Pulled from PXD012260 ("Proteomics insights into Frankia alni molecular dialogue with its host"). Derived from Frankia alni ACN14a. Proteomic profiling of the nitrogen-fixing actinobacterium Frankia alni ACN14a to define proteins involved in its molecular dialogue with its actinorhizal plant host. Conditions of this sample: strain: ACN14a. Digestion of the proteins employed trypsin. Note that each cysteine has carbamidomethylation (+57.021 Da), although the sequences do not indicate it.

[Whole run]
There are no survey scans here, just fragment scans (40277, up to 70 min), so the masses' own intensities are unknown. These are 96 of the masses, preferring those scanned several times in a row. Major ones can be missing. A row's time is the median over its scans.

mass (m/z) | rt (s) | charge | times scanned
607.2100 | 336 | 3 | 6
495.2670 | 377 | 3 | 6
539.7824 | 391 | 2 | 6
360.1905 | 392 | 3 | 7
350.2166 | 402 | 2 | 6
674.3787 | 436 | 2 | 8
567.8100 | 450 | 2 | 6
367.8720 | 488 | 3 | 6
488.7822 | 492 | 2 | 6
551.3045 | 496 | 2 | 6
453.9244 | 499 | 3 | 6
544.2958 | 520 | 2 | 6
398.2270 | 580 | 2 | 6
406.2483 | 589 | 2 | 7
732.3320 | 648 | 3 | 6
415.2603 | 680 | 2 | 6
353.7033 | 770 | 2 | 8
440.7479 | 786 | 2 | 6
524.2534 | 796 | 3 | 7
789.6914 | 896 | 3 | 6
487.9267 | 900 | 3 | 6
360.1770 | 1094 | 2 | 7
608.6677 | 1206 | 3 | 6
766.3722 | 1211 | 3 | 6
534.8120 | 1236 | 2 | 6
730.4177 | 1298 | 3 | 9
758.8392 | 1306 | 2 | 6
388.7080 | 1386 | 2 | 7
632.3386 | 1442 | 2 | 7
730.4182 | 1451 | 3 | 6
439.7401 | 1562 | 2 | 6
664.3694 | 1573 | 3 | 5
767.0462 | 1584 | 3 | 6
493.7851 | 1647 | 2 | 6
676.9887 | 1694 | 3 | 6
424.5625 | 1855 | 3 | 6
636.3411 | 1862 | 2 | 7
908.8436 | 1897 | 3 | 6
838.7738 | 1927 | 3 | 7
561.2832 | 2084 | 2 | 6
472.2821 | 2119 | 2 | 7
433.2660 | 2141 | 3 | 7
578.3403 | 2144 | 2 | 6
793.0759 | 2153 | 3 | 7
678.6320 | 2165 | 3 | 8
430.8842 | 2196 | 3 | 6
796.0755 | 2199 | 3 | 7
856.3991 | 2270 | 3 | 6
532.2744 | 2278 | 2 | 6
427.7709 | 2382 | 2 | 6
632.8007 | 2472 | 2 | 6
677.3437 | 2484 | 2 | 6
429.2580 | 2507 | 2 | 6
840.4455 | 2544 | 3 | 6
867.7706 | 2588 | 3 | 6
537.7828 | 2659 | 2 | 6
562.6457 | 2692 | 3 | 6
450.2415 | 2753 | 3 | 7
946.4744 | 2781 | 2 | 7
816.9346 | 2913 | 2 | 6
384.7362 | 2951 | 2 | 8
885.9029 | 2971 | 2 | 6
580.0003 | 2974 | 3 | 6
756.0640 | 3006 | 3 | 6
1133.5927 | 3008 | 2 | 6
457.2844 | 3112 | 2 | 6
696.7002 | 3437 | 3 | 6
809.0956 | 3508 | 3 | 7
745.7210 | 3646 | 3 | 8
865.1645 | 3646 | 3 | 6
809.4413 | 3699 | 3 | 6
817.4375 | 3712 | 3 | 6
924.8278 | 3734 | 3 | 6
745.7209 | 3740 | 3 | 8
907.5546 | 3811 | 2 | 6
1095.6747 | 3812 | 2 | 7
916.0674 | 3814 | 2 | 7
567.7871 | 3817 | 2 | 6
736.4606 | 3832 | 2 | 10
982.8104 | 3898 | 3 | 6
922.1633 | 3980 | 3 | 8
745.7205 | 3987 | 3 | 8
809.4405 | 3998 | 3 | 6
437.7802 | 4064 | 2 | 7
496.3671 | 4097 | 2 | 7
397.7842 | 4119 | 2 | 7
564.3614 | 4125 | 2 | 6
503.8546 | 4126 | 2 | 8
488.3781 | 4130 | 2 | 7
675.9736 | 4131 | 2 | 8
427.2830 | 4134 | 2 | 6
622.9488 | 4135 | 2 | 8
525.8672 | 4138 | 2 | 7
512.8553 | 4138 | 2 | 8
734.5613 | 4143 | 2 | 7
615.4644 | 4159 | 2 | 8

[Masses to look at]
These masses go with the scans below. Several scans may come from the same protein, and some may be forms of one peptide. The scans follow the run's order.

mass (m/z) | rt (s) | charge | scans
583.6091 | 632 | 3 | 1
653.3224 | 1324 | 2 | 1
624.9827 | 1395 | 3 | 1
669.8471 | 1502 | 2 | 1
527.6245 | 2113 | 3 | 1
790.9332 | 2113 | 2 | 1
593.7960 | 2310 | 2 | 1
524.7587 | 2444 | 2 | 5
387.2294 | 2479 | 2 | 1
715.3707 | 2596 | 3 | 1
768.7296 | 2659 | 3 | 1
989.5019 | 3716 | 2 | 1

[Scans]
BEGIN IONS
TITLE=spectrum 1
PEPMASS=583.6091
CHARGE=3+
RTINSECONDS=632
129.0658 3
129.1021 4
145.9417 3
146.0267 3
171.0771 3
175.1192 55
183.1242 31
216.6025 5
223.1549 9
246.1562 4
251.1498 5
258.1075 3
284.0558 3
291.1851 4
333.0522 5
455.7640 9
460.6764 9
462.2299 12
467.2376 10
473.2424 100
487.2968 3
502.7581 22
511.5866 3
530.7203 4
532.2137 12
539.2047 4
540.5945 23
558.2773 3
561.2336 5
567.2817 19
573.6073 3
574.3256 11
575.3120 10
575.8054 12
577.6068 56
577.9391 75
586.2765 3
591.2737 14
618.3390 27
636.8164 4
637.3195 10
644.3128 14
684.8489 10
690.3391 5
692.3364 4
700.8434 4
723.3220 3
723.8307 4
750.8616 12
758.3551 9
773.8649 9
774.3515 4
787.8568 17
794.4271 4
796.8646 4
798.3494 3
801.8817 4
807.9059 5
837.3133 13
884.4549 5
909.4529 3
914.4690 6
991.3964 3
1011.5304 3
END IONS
Ranking:
1. ESDQREASRVEASER	99%
Matched peaks: 473.2424 y12^3, 577.9391 p-NH3^3, 577.6068 p-H2O^3, 175.1192 y1, 540.5945 y14^3, 502.7581 y9^2, 567.2817 y10^2, 787.8568 b14^2, 591.2737 y5, 462.2299 y4, 467.2376 y8^2, 758.3551 y13-NH3^2, 690.3391 y6, 801.8817 y14-NH3^2, 636.8164 y11-NH3^2, 700.8434 y12-NH3^2, 558.2773 y10-H2O^2, 723.3220 b13^2, 511.5866 y13^3, 798.3494 b7-H2O

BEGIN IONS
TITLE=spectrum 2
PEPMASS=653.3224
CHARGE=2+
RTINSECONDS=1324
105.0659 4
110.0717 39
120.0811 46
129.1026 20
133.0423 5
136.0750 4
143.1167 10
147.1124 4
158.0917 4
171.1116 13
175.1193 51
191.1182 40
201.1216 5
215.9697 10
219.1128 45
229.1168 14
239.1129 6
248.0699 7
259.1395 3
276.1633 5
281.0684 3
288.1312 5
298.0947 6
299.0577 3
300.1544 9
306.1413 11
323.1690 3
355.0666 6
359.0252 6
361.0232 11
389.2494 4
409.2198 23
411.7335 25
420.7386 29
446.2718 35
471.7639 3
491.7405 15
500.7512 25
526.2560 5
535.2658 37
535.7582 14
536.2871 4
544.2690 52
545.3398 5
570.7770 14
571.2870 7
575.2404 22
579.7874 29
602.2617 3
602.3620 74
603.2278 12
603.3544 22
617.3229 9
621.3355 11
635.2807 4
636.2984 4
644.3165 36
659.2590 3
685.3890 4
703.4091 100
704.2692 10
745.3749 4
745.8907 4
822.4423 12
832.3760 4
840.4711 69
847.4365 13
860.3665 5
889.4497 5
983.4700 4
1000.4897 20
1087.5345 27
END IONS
Ranking:
1. FASCHTGVGLTR	99%
Matched peaks: 703.4091 y7, 602.3620 y6, 840.4711 y8, 544.2690 y10^2, 175.1193 y1, 120.0811 Imm-F, 219.1128 b2, 191.1182 a2, 110.0717 Imm-H, 535.2658 y10-H2O^2, 644.3165 p-H2O^2, 446.2718 y4, 420.7386 y8^2, 579.7874 y11^2, 1087.5345 y10, 500.7512 y9^2, 411.7335 y8-H2O^2, 575.2404 a5, 1000.4897 y9, 491.7405 y9-H2O^2, 570.7770 y11-H2O^2, 535.7582 y10-NH3^2, 171.1116 int GL, 603.2278 b5, 822.4423 y8-H2O, 306.1413 b3, 704.2692 b6, 143.1167 int GL-CO, 248.0699 int SC, 239.1129 int HT, 298.0947 int CH, 276.1633 y2, 545.3398 y5, 860.3665 b8, 133.0423 Imm-C(cam), 288.1312 b3-H2O, 158.0917 y1-NH3, 389.2494 y3, 685.3890 y7-H2O, 983.4700 y9-NH3, 832.3760 a8, 259.1395 y2-NH3

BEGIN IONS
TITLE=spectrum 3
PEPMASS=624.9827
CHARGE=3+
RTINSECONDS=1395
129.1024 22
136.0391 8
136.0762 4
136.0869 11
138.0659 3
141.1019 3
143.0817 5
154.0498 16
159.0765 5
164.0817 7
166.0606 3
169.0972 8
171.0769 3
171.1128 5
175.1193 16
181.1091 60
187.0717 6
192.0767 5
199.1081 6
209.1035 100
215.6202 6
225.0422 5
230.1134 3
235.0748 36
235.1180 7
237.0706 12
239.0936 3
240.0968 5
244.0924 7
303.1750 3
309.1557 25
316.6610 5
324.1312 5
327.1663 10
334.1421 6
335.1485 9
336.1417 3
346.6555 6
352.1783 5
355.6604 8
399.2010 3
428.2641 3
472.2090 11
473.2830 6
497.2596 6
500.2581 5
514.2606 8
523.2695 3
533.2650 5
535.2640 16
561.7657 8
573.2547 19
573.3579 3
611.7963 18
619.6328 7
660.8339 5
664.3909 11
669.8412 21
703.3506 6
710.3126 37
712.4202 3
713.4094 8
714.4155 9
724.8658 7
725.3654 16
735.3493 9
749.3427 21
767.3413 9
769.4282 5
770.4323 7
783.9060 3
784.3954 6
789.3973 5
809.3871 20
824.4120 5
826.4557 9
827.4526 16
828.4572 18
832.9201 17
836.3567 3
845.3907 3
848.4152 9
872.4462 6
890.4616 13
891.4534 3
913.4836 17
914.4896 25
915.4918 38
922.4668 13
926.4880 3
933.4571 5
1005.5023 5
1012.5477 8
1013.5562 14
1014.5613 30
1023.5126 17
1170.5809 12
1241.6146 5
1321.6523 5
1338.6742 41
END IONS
Ranking:
1. HAPTQPAFTLVHTHCR	99%
Matched peaks: 209.1035 b2, 181.1091 a2, 1338.6742 y11, 710.3126 y5, 309.1557 int PTQ-H2O, 669.8412 y11^2, 809.3871 y6, 573.2547 y4, 832.9201 y14^2, 1023.5126 y8, 175.1193 y1, 725.3654 y12-NH3^2, 535.2640 b5, 922.4668 y7, 1170.5809 y9, 472.2090 y3, 327.1663 int PTQ, 335.1485 y2, 355.6604 y5^2, 169.0972 int AP, 724.8658 y12-H2O^2, 346.6555 y5-H2O^2, 784.3954 y13^2, 703.3506 b7, 199.1081 int PT, 660.8339 y11-H2O^2, 316.6610 b6^2, 933.4571 b9-H2O, 1241.6146 y10, 352.1783 b7^2, 171.1128 int PT-CO, 1005.5023 y8-H2O, 824.4120 y14-NH3^2, 1321.6523 y11-NH3, 141.1019 int AP-CO, 230.1134 int TQ
Further peaks fit a co-eluting peptide: SM[+15.9949]VSGGPAAGAGLR (2+, m/z 623.81): 235.0748 b2, 334.1421 b3, 473.2830 y5, 769.4282 y9, 826.4557 y10, 913.4836 y11, 1012.5477 y12

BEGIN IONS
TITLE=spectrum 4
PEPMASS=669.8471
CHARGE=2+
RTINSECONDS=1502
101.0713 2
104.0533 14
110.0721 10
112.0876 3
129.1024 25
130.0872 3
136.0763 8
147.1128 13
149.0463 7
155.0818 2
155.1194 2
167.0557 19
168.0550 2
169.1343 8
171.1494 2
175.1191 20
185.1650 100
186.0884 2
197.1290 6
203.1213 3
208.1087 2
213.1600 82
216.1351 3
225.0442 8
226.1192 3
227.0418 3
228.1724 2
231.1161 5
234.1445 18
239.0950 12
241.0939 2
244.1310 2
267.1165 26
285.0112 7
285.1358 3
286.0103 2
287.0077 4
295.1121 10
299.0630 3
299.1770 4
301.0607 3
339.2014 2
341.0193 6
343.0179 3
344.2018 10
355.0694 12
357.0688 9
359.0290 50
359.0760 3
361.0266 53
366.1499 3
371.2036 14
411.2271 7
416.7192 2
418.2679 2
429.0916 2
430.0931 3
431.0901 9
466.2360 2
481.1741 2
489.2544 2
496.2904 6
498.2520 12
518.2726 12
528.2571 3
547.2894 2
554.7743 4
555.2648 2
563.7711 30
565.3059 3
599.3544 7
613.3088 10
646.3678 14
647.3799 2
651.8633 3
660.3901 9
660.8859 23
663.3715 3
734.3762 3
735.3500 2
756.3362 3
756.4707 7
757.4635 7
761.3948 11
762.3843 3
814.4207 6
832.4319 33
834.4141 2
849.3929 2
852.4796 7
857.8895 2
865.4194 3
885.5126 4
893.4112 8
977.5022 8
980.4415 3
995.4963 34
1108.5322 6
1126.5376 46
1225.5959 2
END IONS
Ranking:
1. LVMYADKFHSK	99%
Matched peaks: 185.1650 a2, 213.1600 b2, 1126.5376 y9, 995.4963 y8, 832.4319 y7, 563.7711 y9^2, 267.1165 int MY-CO, 129.1024 y1-H2O, 234.1445 y2, 646.3678 y5, 371.2036 y3, 104.0533 Imm-M, 147.1128 y1, 498.2520 y8^2, 518.2726 y4, 761.3948 y6, 344.2018 b3, 613.3088 y10^2, 295.1121 int MY, 110.0721 Imm-H, 136.0763 Imm-Y, 814.4207 y7-H2O, 1108.5322 y9-H2O, 231.1161 int VM, 203.1213 int VM-CO, 285.1358 int FH, 130.0872 y1-NH3, 366.1499 int MYA, 528.2571 int DKFH, 216.1351 y2-H2O, 481.1741 int MYAD, 1225.5959 y10, 416.7192 y7^2, 244.1310 int DK, 489.2544 b4-H2O

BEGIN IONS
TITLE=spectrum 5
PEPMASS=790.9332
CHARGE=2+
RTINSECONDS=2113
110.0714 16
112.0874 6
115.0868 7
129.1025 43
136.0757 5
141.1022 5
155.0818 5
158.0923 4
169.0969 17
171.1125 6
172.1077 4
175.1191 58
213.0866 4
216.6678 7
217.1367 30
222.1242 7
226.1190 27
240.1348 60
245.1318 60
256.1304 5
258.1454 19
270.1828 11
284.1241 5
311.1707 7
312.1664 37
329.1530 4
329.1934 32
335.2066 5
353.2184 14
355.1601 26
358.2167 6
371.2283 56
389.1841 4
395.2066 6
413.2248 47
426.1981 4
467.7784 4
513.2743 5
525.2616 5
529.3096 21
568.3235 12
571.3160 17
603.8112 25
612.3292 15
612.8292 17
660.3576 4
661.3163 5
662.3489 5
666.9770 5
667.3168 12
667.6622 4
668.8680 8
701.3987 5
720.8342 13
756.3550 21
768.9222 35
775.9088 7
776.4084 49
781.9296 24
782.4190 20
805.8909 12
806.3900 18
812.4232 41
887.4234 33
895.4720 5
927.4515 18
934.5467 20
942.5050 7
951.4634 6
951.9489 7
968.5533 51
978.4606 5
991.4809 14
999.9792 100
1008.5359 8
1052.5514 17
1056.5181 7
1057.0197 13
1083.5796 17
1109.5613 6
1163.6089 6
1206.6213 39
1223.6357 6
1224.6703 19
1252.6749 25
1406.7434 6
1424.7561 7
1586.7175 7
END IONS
Ranking:
1. MLLPTGRPGETVPGR	99%
Matched peaks: 245.1318 b2, 175.1191 y1, 812.4232 y8, 1206.6213 y12-NH3, 312.1664 y3-NH3, 329.1934 y3, 217.1367 a2, 603.8112 y12-NH3^2, 1252.6749 b12, 781.9296 p-H2O^2, 529.3096 y5, 782.4190 p-NH3^2, 1224.6703 a12, 1052.5514 b10, 612.8292 y12^2 13C, 612.3292 y12^2, 668.8680 y13^2, 1008.5359 y10-NH3, 358.2167 b3, 112.0874 Imm-R-NH3, 1109.5613 y11-NH3, 1223.6357 y12, 1406.7434 b14, 284.1241 int PGE, 513.2743 y10^2, 256.1304 int PTG, 660.3576 y13-NH3^2, 158.0923 y1-NH3
Further peaks fit a co-eluting peptide: AADPAADPAVSSPAALR (2+, m/z 790.41): 355.1601 b4, 426.1981 b5, 701.3987 y7, 968.5533 y10, 1083.5796 y11

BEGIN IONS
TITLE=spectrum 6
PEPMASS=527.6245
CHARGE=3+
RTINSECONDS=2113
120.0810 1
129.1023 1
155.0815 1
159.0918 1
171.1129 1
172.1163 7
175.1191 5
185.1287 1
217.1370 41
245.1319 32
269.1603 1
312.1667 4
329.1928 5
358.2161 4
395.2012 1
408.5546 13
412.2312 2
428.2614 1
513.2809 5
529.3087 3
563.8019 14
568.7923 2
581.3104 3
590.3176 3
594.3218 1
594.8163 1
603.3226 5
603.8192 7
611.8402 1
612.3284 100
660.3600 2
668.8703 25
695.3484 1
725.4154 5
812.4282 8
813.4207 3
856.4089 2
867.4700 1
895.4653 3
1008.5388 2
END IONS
The same neutral mass as scan 5, in a different charge state and at about the same time. The peaks in common include scan 5's b3, y1, y3, y5, y8, y10^2, y12^2 and y13^2.
Ranking:
1. MLLPTGRPGETVPGR	99%
Matched peaks: 612.3284 y12^2, 217.1370 a2, 245.1319 b2, 668.8703 y13^2, 563.8019 y11^2, 408.5546 y12^3, 812.4282 y8, 603.8192 y12-NH3^2, 329.1928 y3, 603.3226 y12-H2O^2, 725.4154 y14^2, 513.2809 y10^2, 175.1191 y1, 312.1667 y3-NH3, 358.2161 b3, 529.3087 y5, 660.3600 y13-NH3^2, 412.2312 int PTGR, 568.7923 b11-NH3^2, 155.0815 int PG, 428.2614 y4

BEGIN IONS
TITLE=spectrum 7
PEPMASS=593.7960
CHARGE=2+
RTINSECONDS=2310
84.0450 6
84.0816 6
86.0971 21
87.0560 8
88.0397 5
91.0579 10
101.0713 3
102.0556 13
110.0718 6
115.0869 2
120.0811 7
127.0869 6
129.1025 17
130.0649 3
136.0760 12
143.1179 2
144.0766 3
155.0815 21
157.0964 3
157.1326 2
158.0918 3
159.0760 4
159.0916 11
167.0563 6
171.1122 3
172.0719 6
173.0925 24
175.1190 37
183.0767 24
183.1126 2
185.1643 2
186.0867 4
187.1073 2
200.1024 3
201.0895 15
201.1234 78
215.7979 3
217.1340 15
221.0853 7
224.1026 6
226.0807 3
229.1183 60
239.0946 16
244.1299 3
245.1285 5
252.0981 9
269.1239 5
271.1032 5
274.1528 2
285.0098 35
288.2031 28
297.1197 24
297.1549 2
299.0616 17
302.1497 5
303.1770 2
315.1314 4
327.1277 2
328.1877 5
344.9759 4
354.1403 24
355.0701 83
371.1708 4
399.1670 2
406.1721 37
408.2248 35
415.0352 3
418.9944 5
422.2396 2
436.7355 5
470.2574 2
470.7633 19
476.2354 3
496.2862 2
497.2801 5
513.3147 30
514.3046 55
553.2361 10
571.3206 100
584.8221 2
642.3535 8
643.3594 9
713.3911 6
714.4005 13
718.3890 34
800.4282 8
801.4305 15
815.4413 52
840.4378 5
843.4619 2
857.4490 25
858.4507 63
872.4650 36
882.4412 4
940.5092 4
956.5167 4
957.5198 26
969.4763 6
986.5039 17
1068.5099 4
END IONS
Ranking:
1. EANGPFGPELR	99%
Matched peaks: 571.3206 y5, 514.3046 y4, 815.4413 y7, 175.1190 y1, 872.4650 y8, 408.2248 y7^2, 718.3890 y6, 288.2031 y2, 173.0925 a2, 354.1403 b4-H2O, 297.1197 b3-H2O, 183.0767 b2-H2O, 155.0815 int GP, 86.0971 Imm-L/I, 986.5039 y9, 217.1340 int PF-CO, 201.0895 b2, 102.0556 a1, 87.0560 Imm-N, 120.0811 Imm-F, 127.0869 int GP-CO, 172.0719 int NG, 84.0450 Imm-E-H2O, 969.4763 y9-NH3, 302.1497 int GPF, 245.1285 int PF, 269.1239 int NGP, 436.7355 y8^2, 186.0867 int AN, 315.1314 b3, 144.0766 int NG-CO, 158.0918 y1-NH3, 496.2862 y4-H2O
Further peaks fit a co-eluting peptide: DIVGSAEPLGAR (2+, m/z 592.82): 229.1183 b2, 303.1770 y3, 328.1877 b3, 513.3147 y5, 642.3535 y6, 713.3911 y7, 800.4282 y8, 857.4490 y9, 956.5167 y10

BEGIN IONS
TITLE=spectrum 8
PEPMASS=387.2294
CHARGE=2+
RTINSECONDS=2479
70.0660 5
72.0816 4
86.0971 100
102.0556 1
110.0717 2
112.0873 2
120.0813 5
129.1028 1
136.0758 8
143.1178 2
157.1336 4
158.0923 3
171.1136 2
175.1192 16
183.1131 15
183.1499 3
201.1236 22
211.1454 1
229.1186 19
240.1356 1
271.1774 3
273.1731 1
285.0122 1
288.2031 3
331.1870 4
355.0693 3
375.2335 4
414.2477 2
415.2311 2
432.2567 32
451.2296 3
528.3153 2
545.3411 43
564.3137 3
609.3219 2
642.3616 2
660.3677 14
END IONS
Ranking:
1. LDLGSLR	99%
Matched peaks: 86.0971 Imm-L/I, 545.3411 y5, 432.2567 y4, 201.1236 a2, 229.1186 b2, 175.1192 y1, 660.3677 y6, 375.2335 y3, 271.1774 y2-NH3, 158.0923 y1-NH3, 288.2031 y2, 143.1178 int LG-CO, 528.3153 y5-NH3, 415.2311 y4-NH3, 414.2477 y4-H2O, 642.3616 y6-H2O, 171.1136 int LG, 112.0873 Imm-R-NH3, 273.1731 y5^2

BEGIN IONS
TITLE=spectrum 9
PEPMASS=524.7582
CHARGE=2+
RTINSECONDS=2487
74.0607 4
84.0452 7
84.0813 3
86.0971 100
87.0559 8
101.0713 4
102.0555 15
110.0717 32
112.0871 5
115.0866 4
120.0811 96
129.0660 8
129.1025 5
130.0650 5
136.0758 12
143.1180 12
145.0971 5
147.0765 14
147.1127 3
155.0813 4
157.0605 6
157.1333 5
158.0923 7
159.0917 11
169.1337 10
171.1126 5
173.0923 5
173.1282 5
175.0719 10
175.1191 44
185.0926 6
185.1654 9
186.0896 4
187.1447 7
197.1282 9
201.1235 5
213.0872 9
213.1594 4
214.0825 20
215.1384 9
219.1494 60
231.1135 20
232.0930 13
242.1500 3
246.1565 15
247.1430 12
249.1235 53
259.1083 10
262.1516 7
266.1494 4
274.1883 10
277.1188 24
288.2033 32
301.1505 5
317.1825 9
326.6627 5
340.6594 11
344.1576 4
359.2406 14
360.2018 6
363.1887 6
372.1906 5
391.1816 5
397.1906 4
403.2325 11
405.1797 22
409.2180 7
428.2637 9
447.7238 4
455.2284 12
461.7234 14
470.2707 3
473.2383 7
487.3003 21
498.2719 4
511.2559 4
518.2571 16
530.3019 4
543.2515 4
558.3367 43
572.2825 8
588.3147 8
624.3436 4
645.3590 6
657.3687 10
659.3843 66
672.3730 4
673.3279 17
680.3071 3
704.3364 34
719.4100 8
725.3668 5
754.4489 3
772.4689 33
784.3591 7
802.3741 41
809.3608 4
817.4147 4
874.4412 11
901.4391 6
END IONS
Ranking:
1. SSGLWDEVR	95%
Matched peaks: 86.0971 Imm-L/I, 175.1191 y1, 704.3364 y5, 214.0825 b3-H2O, 518.2571 y4, 102.0555 Imm-E, 147.0765 a2, 232.0930 b3, 403.2325 y3, 874.4412 y7, 159.0917 Imm-W, 274.1883 y2, 175.0719 b2, 84.0452 Imm-E-H2O, 158.0923 y1-NH3, 409.2180 y6^2, 157.0605 b2-H2O, 112.0871 Imm-R-NH3, 344.1576 y5-NH3^2, 817.4147 y6
Further peaks fit a co-eluting peptide: EFLTAQIAR (2+, m/z 524.79): 246.1565 y2, 277.1188 b2, 359.2406 y3, 487.3003 y4, 558.3367 y5, 659.3843 y6, 772.4689 y7

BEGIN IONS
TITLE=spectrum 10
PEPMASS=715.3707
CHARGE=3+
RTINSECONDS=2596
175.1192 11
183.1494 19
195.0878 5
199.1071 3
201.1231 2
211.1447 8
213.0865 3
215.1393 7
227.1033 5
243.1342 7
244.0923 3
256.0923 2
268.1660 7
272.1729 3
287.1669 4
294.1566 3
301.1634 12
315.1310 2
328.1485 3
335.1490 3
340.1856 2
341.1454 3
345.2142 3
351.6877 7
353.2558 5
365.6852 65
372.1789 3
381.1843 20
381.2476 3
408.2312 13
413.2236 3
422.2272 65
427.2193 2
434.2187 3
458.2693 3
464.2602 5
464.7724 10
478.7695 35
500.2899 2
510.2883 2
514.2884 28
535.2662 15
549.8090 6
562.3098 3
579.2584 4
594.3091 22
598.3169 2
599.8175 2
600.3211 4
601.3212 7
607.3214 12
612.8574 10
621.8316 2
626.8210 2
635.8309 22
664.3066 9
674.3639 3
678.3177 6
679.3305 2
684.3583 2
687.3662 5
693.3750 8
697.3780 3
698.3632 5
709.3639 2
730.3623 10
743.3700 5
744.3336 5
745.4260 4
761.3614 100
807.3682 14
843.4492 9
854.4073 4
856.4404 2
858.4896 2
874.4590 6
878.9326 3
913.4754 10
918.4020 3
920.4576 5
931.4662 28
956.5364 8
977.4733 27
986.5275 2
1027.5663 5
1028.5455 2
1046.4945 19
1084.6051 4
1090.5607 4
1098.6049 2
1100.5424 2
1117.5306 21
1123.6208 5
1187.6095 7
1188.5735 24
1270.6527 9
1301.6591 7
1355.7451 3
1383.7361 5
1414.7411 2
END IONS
Ranking:
1. HGVLGHELLAADGLPETVCR	99%
Matched peaks: 761.3614 y6, 422.2272 b8^2, 365.6852 b7^2, 478.7695 b9^2, 514.2884 b10^2, 931.4662 y8, 1188.5735 y11, 635.8309 b13^2, 1117.5306 y10, 381.1843 y6^2, 1046.4945 y9, 183.1494 int LP-CO, 535.2662 y4, 301.1634 b6^2, 607.3214 b12^2, 175.1192 y1, 730.3623 b7, 1270.6527 b13, 843.4492 b8, 664.3066 y5, 211.1447 int LP, 956.5364 b9, 243.1342 int EL, 268.1660 int GLP, 215.1393 int EL-CO, 601.3212 b6, 1301.6591 y12, 549.8090 b11^2, 195.0878 b2, 1027.5663 b10, 1383.7361 b14, 227.1033 int PE, 464.2602 b5, 744.3336 y6-NH3, 199.1071 int PE-CO, 328.1485 int PET, 294.1566 b3, 244.0923 int ADG, 434.2187 y3, 372.1789 y6-H2O^2, 335.1490 y2, 1355.7451 a14, 413.2236 b8-H2O^2, 315.1310 int AADG, 709.3639 p-H2O^3, 1098.6049 b11, 598.3169 b12-H2O^2, 856.4404 y7-H2O, 626.8210 b13-H2O^2, 340.1856 int LPE, 1414.7411 y13, 427.2193 int PETV, 201.1231 int TV

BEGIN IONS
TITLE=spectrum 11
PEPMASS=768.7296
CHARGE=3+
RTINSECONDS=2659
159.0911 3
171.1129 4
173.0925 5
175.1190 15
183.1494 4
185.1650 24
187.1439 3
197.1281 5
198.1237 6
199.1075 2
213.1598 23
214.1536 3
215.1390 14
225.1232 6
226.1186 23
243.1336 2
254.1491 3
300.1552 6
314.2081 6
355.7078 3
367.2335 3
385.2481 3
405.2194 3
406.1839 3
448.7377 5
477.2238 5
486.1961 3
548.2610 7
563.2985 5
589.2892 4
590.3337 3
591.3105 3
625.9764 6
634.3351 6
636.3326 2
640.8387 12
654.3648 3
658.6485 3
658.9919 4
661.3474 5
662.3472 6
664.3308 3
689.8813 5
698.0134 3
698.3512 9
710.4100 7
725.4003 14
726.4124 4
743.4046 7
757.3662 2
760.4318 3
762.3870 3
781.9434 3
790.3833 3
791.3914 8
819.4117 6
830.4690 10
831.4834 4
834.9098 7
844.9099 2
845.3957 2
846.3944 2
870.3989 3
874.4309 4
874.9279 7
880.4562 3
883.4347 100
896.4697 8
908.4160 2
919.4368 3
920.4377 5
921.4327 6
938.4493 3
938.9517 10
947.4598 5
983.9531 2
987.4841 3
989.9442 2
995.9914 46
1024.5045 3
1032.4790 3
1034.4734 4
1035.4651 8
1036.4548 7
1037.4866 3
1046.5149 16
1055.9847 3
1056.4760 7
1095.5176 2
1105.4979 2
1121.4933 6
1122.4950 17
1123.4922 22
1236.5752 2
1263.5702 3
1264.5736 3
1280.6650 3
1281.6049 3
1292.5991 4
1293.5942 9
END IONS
Ranking:
1. VITPQPSWDVAVDADELHRR	99%
Matched peaks: 883.4347 y15^2, 995.9914 y17^2, 185.1650 a2, 213.1598 b2, 226.1186 int PQ, 1046.5149 y18^2, 175.1190 y1, 215.1390 int IT, 640.8387 y11^2, 938.9517 y16-NH3^2, 698.3512 y12^2, 791.3914 y13^2, 896.4697 y7, 834.9098 y14^2, 874.9279 y15-NH3^2, 710.4100 y5, 198.1237 int PQ-CO, 314.2081 b3, 448.7377 y7^2, 197.1281 int IT-H2O, 947.4598 y16^2, 874.4309 y15-H2O^2, 171.1129 int VA, 159.0911 Imm-W, 486.1961 int PSWD, 1024.5045 b9, 1280.6650 y11, 591.3105 y10^2, 987.4841 b18^2, 355.7078 y5^2, 938.4493 y16-H2O^2, 664.3308 y17^3, 698.0134 y18^3, 187.1439 int IT-CO, 199.1075 int TP
Further peaks fit a co-eluting peptide: ELGLSDEELAACAR (2+, m/z 767.36): 243.1336 b2, 300.1552 b3, 406.1839 y3, 477.2238 y4, 548.2610 y5, 661.3474 y6, 790.3833 y7, 919.4368 y8, 1121.4933 y10

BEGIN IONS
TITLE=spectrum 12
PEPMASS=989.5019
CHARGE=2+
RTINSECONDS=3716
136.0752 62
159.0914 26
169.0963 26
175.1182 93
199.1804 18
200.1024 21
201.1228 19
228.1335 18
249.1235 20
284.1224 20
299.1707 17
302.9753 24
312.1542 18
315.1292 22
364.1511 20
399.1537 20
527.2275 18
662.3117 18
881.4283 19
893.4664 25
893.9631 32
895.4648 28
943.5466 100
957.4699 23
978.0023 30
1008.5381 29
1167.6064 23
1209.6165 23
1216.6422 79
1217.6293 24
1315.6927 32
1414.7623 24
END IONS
Ranking: no peptide assigned

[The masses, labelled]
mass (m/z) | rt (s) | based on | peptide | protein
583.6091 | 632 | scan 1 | ESDQREASRVEASER | DUF3710 domain-containing protein (Q0RP05)
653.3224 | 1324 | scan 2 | FASCHTGVGLTR | HD domain-containing protein (Q0RJF6)
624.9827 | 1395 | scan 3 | HAPTQPAFTLVHTHCR | HD domain-containing protein (Q0RJF6)
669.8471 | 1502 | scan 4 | LVMYADKFHSK | HD domain-containing protein (Q0RJF6)
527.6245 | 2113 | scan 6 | MLLPTGRPGETVPGR | DUF3710 domain-containing protein (Q0RP05)
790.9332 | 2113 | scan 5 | MLLPTGRPGETVPGR | DUF3710 domain-containing protein (Q0RP05)
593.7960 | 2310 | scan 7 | EANGPFGPELR | DUF3710 domain-containing protein (Q0RP05)
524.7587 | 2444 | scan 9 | SSGLWDEVR | DUF3710 domain-containing protein (Q0RP05)
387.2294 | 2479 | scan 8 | LDLGSLR | DUF3710 domain-containing protein (Q0RP05)
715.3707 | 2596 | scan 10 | HGVLGHELLAADGLPETVCR | HD domain-containing protein (Q0RJF6)
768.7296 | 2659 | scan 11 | VITPQPSWDVAVDADELHRR | HD domain-containing protein (Q0RJF6)
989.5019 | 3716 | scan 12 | not assigned | -

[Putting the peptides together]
- Scans 1, 5, 6, 7, 8 and 9: 5 peptides of DUF3710 domain-containing protein (FRAAL2081, Q0RP05). These scans cover residues 8-22, 51-57, 99-107 and 121-146 of its 237 residues.
- Scans 2, 3, 4, 10 and 11: 5 peptides of HD domain-containing protein (FRAAL3713, Q0RJF6). These scans cover residues 2-37, 89-120 and 144-154 of its 207 residues.